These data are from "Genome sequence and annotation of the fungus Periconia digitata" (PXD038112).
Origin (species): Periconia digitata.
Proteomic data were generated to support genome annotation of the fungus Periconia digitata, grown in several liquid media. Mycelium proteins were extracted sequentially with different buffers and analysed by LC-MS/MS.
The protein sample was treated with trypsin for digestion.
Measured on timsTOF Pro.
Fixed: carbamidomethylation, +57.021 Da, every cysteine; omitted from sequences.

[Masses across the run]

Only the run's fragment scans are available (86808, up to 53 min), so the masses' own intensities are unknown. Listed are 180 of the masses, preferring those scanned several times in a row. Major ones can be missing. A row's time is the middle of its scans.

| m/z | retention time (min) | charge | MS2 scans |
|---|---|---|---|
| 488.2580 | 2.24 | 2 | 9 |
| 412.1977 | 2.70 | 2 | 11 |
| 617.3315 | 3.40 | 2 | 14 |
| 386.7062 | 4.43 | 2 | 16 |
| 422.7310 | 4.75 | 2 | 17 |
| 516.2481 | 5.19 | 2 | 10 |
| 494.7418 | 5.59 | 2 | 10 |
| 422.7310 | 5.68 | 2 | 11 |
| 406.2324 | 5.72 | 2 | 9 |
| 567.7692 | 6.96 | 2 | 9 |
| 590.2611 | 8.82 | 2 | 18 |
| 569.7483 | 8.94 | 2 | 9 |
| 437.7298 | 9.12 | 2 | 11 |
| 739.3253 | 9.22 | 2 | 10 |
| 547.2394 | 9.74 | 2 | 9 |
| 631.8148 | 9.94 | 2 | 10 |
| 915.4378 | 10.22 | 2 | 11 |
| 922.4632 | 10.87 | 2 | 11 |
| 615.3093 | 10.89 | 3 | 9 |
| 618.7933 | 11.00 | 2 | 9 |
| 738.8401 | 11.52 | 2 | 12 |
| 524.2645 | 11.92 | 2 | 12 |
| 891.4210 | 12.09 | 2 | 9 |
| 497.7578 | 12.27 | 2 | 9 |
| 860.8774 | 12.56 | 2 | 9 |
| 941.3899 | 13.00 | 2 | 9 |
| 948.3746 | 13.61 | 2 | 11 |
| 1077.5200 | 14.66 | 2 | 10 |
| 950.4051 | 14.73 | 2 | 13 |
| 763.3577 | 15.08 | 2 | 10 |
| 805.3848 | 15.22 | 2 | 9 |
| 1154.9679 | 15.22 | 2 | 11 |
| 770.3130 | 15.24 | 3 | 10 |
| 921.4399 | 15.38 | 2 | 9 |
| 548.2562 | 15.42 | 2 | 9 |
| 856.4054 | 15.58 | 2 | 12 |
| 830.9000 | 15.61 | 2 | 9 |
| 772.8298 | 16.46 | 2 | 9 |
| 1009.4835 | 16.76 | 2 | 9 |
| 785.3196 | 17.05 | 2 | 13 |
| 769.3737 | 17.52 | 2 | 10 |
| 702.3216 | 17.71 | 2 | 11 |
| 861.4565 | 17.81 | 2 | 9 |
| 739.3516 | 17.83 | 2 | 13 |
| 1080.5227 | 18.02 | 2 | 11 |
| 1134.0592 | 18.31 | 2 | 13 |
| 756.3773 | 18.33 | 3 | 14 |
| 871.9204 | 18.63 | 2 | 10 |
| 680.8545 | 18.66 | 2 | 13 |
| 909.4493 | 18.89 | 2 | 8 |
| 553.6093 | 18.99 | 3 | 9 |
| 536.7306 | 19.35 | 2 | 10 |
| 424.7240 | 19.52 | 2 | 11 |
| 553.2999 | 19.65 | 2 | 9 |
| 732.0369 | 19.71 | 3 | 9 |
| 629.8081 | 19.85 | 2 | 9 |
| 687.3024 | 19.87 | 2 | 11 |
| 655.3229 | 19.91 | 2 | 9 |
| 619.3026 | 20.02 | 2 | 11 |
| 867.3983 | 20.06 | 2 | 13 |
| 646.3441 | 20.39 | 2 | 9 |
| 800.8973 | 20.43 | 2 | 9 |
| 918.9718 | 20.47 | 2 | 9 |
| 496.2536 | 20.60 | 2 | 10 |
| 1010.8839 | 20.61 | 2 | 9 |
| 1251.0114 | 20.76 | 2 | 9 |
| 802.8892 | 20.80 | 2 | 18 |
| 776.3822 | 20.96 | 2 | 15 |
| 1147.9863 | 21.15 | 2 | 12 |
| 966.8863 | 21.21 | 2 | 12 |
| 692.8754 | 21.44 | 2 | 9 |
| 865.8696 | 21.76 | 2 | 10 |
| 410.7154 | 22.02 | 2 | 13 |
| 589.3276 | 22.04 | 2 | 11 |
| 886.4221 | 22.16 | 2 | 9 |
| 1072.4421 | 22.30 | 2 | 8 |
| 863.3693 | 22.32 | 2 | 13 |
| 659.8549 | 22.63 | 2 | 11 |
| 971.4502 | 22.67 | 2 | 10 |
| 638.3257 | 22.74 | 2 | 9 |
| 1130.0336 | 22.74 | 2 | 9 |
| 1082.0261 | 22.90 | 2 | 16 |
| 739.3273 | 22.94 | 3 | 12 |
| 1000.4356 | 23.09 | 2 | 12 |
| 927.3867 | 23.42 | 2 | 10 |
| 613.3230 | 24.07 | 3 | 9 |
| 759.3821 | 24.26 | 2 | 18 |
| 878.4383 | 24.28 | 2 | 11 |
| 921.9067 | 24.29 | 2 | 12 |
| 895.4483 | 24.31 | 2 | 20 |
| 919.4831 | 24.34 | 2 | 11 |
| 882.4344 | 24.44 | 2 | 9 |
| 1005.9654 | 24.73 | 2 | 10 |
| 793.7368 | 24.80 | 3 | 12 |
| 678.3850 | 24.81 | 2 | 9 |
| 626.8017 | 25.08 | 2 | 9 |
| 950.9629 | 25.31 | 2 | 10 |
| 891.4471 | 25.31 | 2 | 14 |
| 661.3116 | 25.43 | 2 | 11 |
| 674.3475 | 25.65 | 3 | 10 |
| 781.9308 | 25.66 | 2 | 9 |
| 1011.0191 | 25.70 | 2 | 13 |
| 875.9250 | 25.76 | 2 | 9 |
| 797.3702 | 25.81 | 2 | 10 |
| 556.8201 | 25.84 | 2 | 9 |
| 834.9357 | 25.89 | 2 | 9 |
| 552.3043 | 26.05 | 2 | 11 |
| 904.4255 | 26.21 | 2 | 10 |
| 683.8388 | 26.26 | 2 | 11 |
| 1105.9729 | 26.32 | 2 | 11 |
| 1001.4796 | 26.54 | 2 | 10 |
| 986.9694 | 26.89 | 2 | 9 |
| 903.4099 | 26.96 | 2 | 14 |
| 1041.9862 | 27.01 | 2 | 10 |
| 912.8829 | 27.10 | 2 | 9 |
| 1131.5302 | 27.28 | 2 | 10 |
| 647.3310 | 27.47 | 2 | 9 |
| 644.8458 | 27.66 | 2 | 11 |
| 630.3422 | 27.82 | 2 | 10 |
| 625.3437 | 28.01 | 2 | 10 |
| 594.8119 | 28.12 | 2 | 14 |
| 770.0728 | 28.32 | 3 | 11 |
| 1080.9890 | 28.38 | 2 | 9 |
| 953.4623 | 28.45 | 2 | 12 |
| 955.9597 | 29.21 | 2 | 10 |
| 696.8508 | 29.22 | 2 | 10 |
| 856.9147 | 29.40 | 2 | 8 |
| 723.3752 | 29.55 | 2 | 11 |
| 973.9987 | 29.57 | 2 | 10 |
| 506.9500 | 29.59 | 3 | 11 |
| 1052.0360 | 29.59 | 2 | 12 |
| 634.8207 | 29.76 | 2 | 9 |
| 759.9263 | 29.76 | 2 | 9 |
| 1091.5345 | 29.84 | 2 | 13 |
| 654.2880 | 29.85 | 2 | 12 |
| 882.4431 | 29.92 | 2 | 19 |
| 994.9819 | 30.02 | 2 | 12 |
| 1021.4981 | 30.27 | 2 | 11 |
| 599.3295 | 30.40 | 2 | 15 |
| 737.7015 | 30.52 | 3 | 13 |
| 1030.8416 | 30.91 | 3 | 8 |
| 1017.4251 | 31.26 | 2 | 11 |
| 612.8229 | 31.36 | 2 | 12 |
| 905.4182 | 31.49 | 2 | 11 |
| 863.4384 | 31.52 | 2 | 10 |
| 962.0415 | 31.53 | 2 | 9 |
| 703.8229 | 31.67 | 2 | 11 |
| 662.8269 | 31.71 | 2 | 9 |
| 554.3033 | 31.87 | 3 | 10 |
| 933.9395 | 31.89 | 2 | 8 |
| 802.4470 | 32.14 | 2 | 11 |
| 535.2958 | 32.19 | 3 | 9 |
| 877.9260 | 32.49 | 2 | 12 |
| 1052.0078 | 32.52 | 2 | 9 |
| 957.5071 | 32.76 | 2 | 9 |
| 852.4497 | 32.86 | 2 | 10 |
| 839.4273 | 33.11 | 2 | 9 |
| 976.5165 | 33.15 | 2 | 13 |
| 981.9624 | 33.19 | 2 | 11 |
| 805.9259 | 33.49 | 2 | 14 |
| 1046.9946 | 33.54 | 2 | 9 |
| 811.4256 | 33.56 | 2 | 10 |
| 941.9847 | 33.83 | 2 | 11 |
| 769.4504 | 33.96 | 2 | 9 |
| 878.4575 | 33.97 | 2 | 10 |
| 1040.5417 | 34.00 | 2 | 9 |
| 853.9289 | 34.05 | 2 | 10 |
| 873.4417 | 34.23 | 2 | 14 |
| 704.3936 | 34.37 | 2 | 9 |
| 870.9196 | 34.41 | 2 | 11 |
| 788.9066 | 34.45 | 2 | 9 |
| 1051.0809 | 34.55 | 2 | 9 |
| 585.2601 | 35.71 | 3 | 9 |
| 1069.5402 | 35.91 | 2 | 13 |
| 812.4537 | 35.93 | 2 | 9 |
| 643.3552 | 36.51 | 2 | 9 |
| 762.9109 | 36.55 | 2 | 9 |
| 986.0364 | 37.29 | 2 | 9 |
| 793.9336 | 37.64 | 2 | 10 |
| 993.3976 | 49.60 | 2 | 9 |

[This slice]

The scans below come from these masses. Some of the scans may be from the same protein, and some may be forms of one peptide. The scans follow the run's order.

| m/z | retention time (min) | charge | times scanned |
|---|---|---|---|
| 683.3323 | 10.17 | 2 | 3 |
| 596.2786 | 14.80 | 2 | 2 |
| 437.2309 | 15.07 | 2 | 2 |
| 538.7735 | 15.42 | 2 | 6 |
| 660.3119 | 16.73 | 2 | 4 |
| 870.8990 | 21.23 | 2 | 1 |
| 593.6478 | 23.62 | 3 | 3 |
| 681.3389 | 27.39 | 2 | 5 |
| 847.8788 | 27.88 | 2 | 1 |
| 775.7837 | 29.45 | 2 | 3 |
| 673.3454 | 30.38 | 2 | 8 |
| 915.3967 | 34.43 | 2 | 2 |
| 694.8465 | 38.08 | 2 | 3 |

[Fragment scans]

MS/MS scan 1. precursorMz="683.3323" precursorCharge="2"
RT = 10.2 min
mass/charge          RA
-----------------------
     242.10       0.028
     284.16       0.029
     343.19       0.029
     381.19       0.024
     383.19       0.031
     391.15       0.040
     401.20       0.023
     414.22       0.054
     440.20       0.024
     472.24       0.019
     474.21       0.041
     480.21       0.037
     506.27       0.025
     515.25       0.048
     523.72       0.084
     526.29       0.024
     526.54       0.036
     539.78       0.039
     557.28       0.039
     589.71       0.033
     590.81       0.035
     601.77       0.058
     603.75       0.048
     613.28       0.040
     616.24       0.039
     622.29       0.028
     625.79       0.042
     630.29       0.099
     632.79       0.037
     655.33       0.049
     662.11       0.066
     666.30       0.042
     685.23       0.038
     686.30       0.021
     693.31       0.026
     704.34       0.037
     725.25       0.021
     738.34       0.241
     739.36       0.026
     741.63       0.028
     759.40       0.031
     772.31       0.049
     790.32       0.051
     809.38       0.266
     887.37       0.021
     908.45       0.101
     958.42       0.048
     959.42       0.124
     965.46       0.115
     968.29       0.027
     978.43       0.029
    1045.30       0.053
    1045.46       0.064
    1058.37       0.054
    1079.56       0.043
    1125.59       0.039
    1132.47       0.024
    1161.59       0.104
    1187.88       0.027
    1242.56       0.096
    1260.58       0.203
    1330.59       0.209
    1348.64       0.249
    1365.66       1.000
Suggested sequence: GETLGVAPNENHK - highly likely, 90%
Source protein: Uncharacterized protein (PDIGIT_LOCUS15163, A0A9W4XZB2)
Ions assigned: 738.34 = y6, 809.38 = y7, 908.45 = y8, 965.46 = y9, 539.78 = y10^2+, 401.20 = b4, 557.28 = b6, 381.19 = y3-NH3, 1161.59 = y11-H2O, 383.19 = b4-H2O, 440.20 = b5-H2O, 601.77 = b12-NH3^2+

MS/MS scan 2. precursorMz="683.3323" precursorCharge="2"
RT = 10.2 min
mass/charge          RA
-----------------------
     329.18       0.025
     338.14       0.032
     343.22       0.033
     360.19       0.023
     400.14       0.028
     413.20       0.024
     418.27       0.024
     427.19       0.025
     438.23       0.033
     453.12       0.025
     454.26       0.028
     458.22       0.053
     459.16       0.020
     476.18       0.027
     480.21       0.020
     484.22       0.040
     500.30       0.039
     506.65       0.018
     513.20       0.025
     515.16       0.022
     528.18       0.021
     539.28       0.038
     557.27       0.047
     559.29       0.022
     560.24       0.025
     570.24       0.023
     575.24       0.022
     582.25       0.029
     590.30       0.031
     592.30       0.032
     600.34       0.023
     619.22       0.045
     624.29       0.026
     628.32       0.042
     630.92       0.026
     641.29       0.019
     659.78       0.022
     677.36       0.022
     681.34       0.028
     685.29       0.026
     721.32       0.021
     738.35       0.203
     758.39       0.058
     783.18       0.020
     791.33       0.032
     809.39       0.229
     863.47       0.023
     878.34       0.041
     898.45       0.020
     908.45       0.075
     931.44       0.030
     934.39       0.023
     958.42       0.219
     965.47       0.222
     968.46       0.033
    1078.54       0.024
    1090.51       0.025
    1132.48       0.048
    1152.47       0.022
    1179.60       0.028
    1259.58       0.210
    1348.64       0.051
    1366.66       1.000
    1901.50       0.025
The same precursor as scan 1 and at about the same time. The peaks in common include scan 1's y6, y7, y8 and y9.
Suggested sequence: GETLGVAPNENHK - almost certain, 99%
Source protein: Uncharacterized protein (PDIGIT_LOCUS15163, A0A9W4XZB2)
Ions assigned: 641.29 = y5, 738.35 = y6, 809.39 = y7, 908.45 = y8, 965.47 = y9, 1078.54 = y10, 1179.60 = y11, 590.30 = y11^2+, 458.22 = b5, 628.32 = b7, 968.46 = b10, 721.32 = y6-NH3, 539.28 = b6-H2O

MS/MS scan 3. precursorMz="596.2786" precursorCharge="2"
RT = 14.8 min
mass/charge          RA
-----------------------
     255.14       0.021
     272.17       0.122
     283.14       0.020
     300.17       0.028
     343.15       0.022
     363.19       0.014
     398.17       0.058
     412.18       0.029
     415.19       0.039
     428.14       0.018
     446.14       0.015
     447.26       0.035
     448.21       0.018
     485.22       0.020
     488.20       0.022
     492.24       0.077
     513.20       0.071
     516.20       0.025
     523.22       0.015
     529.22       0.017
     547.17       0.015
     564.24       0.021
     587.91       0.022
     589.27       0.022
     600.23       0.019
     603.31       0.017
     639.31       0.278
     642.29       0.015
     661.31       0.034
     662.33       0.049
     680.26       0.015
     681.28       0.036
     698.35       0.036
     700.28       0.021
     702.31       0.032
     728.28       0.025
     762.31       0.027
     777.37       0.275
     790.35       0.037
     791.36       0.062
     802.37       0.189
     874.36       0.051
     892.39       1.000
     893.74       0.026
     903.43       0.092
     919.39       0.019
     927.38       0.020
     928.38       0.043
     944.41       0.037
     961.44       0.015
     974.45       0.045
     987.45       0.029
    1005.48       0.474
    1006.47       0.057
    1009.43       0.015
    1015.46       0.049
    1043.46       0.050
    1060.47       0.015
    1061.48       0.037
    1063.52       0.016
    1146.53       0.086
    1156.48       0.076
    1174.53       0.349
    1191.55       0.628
Suggested sequence: WLDDSQQATK - almost certain, 99%
Source protein: Heat shock protein 70 (PDIGIT_LOCUS3499, A0A9W4XRU6)
Ions assigned: 447.26 = y4, 662.33 = y6, 777.37 = y7, 892.39 = y8, 1005.48 = y9, 300.17 = b2, 415.19 = b3, 944.41 = b8, 987.45 = y9-H2O, 728.28 = b6-NH3, 927.38 = b8-NH3, 1191.55 = precursor

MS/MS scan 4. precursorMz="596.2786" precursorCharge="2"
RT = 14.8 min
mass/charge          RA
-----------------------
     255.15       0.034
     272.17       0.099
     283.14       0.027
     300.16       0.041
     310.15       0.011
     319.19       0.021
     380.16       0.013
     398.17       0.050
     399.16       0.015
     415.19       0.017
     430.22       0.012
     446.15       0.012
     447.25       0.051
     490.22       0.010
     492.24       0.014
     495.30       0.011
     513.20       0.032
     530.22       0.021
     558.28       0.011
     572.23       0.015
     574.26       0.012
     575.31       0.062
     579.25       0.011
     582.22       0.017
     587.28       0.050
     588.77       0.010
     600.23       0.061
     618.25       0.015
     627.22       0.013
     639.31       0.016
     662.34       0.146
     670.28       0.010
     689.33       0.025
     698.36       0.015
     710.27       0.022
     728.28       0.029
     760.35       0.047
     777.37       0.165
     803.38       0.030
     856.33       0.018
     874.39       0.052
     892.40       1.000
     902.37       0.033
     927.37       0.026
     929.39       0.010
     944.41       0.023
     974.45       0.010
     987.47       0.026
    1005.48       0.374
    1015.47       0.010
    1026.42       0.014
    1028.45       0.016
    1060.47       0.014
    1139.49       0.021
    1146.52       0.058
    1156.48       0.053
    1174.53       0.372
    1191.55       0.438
Same precursor as scan 3 and at about the same time. Recurring here: that scan's b2, b3, b8, y4, y6, y7, y8 and y9.
Suggested sequence: WLDDSQQATK - almost certain, 99%
Source protein: Heat shock protein 70 (PDIGIT_LOCUS3499, A0A9W4XRU6)
Ions assigned: 319.19 = y3, 447.25 = y4, 575.31 = y5, 662.34 = y6, 777.37 = y7, 892.40 = y8, 1005.48 = y9, 300.16 = b2, 415.19 = b3, 530.22 = b4, 944.41 = b8, 430.22 = y4-NH3, 558.28 = y5-NH3, 760.35 = y7-NH3, 874.39 = y8-H2O, 987.47 = y9-H2O, 728.28 = b6-NH3, 856.33 = b7-NH3, 927.37 = b8-NH3, 1028.45 = b9-NH3, 272.17 = a2, 587.28 = precursor-H2O^2+, 1191.55 = precursor, 446.15 = int. DDSQ

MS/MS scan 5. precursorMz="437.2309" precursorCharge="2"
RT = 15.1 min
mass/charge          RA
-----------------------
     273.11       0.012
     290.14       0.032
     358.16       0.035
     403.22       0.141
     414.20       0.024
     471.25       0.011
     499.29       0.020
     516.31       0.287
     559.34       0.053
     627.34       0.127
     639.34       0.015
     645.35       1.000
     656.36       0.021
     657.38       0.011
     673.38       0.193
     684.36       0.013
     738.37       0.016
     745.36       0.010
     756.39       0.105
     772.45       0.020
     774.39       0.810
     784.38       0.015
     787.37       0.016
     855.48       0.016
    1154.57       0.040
Suggested sequence: unidentified

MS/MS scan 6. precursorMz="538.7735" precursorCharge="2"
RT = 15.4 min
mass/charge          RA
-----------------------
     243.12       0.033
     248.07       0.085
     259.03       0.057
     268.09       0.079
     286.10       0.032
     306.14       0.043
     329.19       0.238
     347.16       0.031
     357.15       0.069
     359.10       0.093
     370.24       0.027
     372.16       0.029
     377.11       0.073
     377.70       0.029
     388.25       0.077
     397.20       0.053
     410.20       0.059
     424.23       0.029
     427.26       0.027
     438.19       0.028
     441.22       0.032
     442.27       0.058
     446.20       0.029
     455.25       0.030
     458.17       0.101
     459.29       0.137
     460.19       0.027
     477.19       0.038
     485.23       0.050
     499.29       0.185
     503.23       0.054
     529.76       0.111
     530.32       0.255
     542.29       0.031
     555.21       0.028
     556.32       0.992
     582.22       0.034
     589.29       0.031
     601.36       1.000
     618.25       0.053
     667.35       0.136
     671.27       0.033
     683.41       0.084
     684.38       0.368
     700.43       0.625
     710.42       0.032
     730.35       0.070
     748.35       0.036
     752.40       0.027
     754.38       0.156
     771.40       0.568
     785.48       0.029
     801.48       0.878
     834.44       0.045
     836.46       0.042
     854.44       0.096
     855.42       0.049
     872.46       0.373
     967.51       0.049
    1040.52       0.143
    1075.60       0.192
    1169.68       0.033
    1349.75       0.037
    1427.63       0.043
Suggested sequence: none found

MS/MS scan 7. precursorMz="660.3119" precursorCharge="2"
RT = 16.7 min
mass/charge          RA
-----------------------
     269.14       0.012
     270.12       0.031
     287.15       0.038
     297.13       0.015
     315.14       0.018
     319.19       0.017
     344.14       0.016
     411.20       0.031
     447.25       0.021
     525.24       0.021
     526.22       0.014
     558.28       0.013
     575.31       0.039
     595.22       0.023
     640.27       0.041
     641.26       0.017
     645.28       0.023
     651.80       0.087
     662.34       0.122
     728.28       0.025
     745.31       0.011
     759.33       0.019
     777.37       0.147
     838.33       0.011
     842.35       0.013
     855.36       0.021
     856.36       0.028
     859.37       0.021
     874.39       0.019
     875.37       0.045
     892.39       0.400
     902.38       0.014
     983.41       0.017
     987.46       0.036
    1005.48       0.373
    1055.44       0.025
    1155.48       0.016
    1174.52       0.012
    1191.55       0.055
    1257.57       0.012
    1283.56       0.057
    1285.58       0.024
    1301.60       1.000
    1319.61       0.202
Relative to scan 3, the neutral mass is about 128.07 Da heavier. Recurring here: that scan's y4, y6, y7, y8 and y9.
Suggested sequence: QWLDDSQQATK - almost certain, 99%
Source protein: Heat shock protein 70 (PDIGIT_LOCUS3499, A0A9W4XRU6)
Ions assigned: 319.19 = y3, 447.25 = y4, 575.31 = y5, 662.34 = y6, 777.37 = y7, 892.39 = y8, 1005.48 = y9, 1191.55 = y10, 315.14 = b2, 745.31 = b6, 558.28 = y5-NH3, 874.39 = y8-H2O, 875.37 = y8-NH3, 987.46 = y9-H2O, 1174.52 = y10-NH3, 297.13 = b2-H2O, 411.20 = b3-NH3, 525.24 = b4-H2O, 526.22 = b4-NH3, 640.27 = b5-H2O, 728.28 = b6-NH3, 855.36 = b7-H2O, 983.41 = b8-H2O, 1055.44 = b9-NH3, 287.15 = a2, 1319.61 = precursor, 344.14 = int. LDD

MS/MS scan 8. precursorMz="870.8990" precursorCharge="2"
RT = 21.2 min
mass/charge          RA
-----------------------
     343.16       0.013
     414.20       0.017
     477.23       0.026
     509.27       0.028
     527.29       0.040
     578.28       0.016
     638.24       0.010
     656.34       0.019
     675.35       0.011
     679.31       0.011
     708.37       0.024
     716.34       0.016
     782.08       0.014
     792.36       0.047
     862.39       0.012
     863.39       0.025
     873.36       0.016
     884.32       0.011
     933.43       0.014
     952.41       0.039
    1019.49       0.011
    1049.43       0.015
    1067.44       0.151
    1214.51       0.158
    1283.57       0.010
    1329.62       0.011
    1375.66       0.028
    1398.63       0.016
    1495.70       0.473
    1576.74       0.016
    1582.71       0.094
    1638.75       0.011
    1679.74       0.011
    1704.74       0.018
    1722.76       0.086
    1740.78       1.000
Suggested sequence: GTSPALFDGSETTTNDK - almost certain, 99%
Source protein: triacylglycerol lipase (PDIGIT_LOCUS13692, A0A9W4UQY4)
Ions assigned: 477.23 = y4, 578.28 = y5, 679.31 = y6, 952.41 = y9, 1067.44 = y10, 1214.51 = y11, 1398.63 = y13, 1495.70 = y14, 1582.71 = y15, 343.16 = b4, 414.20 = b5, 527.29 = b6, 933.43 = b10, 1049.43 = y10-H2O, 509.27 = b6-H2O, 656.34 = b7-H2O, 862.39 = precursor-NH3^2+, 1740.78 = precursor

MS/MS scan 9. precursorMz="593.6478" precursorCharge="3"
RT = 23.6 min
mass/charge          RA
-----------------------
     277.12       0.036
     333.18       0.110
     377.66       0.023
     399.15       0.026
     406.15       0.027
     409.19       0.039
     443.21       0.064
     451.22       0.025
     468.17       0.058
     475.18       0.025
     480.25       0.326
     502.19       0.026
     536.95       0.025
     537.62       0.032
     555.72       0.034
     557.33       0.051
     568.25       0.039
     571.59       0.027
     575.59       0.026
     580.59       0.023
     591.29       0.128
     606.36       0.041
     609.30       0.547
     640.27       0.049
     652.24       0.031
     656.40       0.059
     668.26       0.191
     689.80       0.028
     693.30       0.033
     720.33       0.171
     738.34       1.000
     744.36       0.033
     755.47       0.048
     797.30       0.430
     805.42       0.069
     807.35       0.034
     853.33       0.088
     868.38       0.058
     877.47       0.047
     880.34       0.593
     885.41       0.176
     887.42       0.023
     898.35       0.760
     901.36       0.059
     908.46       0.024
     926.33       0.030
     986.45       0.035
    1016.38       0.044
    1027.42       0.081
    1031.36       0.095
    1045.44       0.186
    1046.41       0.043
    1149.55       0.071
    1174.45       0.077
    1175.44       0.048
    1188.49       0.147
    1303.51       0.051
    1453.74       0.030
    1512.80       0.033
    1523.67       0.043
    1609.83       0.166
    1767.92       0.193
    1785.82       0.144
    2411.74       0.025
Suggested sequence: no peptide assigned

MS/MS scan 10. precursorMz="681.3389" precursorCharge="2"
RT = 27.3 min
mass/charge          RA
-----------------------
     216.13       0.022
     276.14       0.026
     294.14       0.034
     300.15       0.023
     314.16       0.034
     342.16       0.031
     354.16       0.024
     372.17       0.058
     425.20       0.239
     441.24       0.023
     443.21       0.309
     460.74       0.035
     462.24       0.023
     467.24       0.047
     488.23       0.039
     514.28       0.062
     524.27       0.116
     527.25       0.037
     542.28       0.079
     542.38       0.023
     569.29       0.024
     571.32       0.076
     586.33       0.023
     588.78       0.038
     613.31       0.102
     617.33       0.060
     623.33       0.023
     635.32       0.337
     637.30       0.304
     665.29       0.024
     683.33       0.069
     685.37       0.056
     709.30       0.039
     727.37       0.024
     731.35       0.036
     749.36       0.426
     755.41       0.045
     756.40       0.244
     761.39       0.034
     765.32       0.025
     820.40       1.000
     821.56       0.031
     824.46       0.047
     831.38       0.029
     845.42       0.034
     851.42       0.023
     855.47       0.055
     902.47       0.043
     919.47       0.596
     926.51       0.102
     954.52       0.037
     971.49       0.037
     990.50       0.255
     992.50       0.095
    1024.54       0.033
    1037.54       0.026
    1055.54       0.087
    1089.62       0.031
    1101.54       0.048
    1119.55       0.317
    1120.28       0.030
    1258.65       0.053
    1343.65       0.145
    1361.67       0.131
Suggested sequence: ELEAVANPIMM(ox)K - more likely than not, 75%; alternatively ELEAVANPIM(ox)MK - less likely, 20%
Source protein: Heat shock protein 70 (PDIGIT_LOCUS3499, A0A9W4XRU6)
Ions assigned, assuming the first: 294.14 = y2, 635.32 = y5, 749.36 = y6, 820.40 = y7, 919.47 = y8, 990.50 = y9, 1119.55 = y10, 372.17 = b3, 443.21 = b4, 542.28 = b5, 613.31 = b6, 727.37 = b7, 571.32 = y5-CH4SO, 685.37 = y6-CH4SO, 756.40 = y7-CH4SO, 855.47 = y8-CH4SO, 926.51 = y9-CH4SO, 1055.54 = y10-CH4SO, 1101.54 = y10-H2O, 354.16 = b3-H2O, 425.20 = b4-H2O, 524.27 = b5-H2O, 1361.67 = precursor

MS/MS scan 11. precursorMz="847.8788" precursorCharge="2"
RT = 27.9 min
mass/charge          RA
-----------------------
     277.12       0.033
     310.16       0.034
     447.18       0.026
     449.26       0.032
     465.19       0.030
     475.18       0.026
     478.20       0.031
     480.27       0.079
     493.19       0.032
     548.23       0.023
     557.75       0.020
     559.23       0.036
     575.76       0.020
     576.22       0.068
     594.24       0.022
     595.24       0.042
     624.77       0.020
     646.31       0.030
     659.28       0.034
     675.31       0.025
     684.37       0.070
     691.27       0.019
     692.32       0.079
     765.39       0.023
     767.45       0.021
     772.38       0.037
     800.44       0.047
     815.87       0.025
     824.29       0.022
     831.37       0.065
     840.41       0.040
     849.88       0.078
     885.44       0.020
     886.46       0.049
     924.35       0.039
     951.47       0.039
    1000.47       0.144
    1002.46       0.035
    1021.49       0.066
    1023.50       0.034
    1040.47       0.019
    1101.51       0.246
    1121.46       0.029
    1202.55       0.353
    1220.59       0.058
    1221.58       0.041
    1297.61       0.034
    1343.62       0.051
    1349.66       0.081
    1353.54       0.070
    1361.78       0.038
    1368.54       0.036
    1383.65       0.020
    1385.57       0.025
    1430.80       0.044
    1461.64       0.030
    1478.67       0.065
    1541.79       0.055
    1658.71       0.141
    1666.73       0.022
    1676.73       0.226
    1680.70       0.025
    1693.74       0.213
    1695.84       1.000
Suggested sequence: ESEFTTDNSGFAVYK - almost certain, 99%
Source protein: Uncharacterized protein (PDIGIT_LOCUS15163, A0A9W4XZB2)
Ions assigned: 480.27 = y4, 684.37 = y6, 885.44 = y8, 1000.47 = y9, 1101.51 = y10, 1202.55 = y11, 1349.66 = y12, 675.31 = y12^2+, 1478.67 = y13, 493.19 = b4, 594.24 = b5, 924.35 = b8, 1385.57 = b13, 1461.64 = y13-NH3, 475.18 = b4-H2O, 576.22 = b5-H2O, 1368.54 = b13-NH3, 465.19 = a4

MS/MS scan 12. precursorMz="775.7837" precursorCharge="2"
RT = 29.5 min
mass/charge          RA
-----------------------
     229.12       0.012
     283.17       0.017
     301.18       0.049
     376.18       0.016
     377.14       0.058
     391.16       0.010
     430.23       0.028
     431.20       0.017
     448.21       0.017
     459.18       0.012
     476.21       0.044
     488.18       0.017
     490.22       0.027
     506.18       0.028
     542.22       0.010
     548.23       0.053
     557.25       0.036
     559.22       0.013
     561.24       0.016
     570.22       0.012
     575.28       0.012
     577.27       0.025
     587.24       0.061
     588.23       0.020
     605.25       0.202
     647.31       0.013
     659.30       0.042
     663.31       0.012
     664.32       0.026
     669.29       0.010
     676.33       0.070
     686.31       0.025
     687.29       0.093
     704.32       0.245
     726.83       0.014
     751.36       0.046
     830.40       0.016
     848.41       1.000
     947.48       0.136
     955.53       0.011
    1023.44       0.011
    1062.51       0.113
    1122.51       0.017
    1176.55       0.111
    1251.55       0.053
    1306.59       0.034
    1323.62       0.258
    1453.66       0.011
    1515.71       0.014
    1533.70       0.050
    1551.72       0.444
Suggested sequence: no peptide assigned

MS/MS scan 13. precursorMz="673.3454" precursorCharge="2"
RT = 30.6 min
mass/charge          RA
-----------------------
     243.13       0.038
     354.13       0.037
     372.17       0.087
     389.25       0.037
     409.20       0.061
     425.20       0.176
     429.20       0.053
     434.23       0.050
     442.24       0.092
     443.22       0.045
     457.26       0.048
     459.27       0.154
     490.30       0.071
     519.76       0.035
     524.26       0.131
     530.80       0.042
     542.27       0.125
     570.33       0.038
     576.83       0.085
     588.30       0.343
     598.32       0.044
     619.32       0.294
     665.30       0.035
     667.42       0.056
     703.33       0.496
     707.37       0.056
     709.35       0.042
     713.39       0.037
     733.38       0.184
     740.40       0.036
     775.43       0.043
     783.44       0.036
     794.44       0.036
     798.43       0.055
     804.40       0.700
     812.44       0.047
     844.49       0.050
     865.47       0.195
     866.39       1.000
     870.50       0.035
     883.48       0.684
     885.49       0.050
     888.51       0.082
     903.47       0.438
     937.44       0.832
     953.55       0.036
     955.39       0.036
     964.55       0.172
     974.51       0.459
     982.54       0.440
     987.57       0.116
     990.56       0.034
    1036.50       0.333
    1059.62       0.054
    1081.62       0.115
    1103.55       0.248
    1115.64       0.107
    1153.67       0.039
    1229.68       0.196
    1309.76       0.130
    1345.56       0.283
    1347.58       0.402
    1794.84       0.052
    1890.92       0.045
Suggested sequence: ELEAVANPIMMK - almost certain, 99%
Source protein: Heat shock protein 70 (PDIGIT_LOCUS3499, A0A9W4XRU6)
Ions assigned: 409.20 = y3, 619.32 = y5, 733.38 = y6, 804.40 = y7, 903.47 = y8, 974.51 = y9, 1103.55 = y10, 372.17 = b3, 443.22 = b4, 425.20 = b4-H2O, 524.26 = b5-H2O, 709.35 = b7-H2O

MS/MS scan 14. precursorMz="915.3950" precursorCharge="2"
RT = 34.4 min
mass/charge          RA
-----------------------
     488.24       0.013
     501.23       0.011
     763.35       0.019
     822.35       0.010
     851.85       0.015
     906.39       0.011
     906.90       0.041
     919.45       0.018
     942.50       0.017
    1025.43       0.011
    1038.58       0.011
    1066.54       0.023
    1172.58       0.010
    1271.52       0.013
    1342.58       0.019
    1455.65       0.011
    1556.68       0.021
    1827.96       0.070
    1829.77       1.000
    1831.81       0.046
Suggested sequence: GESTLADMFDYVCHGK - highly likely, 90%
Source protein: DNA-directed RNA polymerases I, II, and III subunit RPABC3 (PDIGIT_LOCUS1833, A0A9W4U3N5)
Ions assigned: 501.23 = y4, 763.35 = y6, 1025.43 = y8, 1271.52 = y10, 1342.58 = y11, 1455.65 = y12, 1556.68 = y13, 822.35 = y14^2+, 488.24 = b5, 906.39 = precursor-H2O^2+, 1829.77 = precursor

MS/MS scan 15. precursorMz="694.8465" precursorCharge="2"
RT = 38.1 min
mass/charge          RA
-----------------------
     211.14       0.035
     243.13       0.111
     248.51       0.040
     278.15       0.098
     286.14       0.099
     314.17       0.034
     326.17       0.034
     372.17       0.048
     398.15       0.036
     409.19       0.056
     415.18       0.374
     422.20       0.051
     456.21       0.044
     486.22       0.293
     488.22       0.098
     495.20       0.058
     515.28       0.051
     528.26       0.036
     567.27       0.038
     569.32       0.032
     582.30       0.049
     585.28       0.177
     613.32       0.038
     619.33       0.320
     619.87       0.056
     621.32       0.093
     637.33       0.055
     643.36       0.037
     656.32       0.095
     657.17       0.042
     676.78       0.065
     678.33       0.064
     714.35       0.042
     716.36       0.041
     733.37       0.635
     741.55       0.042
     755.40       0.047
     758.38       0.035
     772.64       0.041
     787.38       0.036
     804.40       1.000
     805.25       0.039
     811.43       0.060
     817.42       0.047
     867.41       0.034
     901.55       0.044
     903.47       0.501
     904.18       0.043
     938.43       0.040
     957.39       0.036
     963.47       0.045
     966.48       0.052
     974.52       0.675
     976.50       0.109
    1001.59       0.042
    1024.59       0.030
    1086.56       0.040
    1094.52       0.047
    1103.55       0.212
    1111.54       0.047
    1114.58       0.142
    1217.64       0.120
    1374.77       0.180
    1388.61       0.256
Relative to scan 13, this peptide measures about 43.00 Da heavier. Recurring here: scan 13's y3, y5, y6, y7, y8, y9 and y10. Moved by the same mass: scan 13's b3 to 415.18, b4 to 486.22.
Suggested sequence: (carb)-ELEAVANPIMMK - highly likely, 90%
Source protein: Heat shock protein 70 (PDIGIT_LOCUS3499, A0A9W4XRU6)
Ions assigned: 278.15 = y2, 409.19 = y3, 619.33 = y5, 733.37 = y6, 804.40 = y7, 903.47 = y8, 974.52 = y9, 1103.55 = y10, 286.14 = b2, 415.18 = b3, 486.22 = b4, 585.28 = b5, 656.32 = b6, 867.41 = b8, 1111.54 = b10, 787.38 = y7-NH3, 567.27 = b5-H2O, 963.47 = b9-NH3, 1094.52 = b10-NH3, 211.14 = int. PI, 314.17 = int. LEA

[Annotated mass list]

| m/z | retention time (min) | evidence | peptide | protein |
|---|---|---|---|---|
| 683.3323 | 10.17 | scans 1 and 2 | GETLGVAPNENHK | Uncharacterized protein (A0A9W4XZB2) |
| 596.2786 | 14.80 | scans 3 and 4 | WLDDSQQATK | Heat shock protein 70 (A0A9W4XRU6) |
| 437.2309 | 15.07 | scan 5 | no label | - |
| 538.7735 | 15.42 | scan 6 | no label | - |
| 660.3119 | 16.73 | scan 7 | QWLDDSQQATK | Heat shock protein 70 (A0A9W4XRU6) |
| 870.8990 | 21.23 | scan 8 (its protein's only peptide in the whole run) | GTSPALFDGSETTTNDK | triacylglycerol lipase (A0A9W4UQY4) (rests on one peptide) |
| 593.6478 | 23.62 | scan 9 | no label | - |
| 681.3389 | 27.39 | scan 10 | ELEAVANPIMM(ox)K (site uncertain) | Heat shock protein 70 (A0A9W4XRU6) |
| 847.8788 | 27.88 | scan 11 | ESEFTTDNSGFAVYK | Uncharacterized protein (A0A9W4XZB2) |
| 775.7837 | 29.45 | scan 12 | no label | - |
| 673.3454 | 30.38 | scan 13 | ELEAVANPIMMK | Heat shock protein 70 (A0A9W4XRU6) |
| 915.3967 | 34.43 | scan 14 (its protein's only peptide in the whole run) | GESTLADMFDYVCHGK | DNA-directed RNA polymerases I, II, and III subunit RPABC3 (A0A9W4U3N5) (rests on one peptide) |
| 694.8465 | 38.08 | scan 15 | (carb)-ELEAVANPIMMK | Heat shock protein 70 (A0A9W4XRU6) |

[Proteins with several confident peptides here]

- Scans 1, 2 and 11: 2 peptides of Uncharacterized protein (PDIGIT_LOCUS15163, A0A9W4XZB2). These scans cover residues 85-99 and 257-269 of its 334 residues.
- Scans 3, 4, 7, 10, 13 and 15: 3 peptides of Heat shock protein 70 (PDIGIT_LOCUS3499, A0A9W4XRU6). These scans cover residues 578-588 and 597-608 of its 651 residues.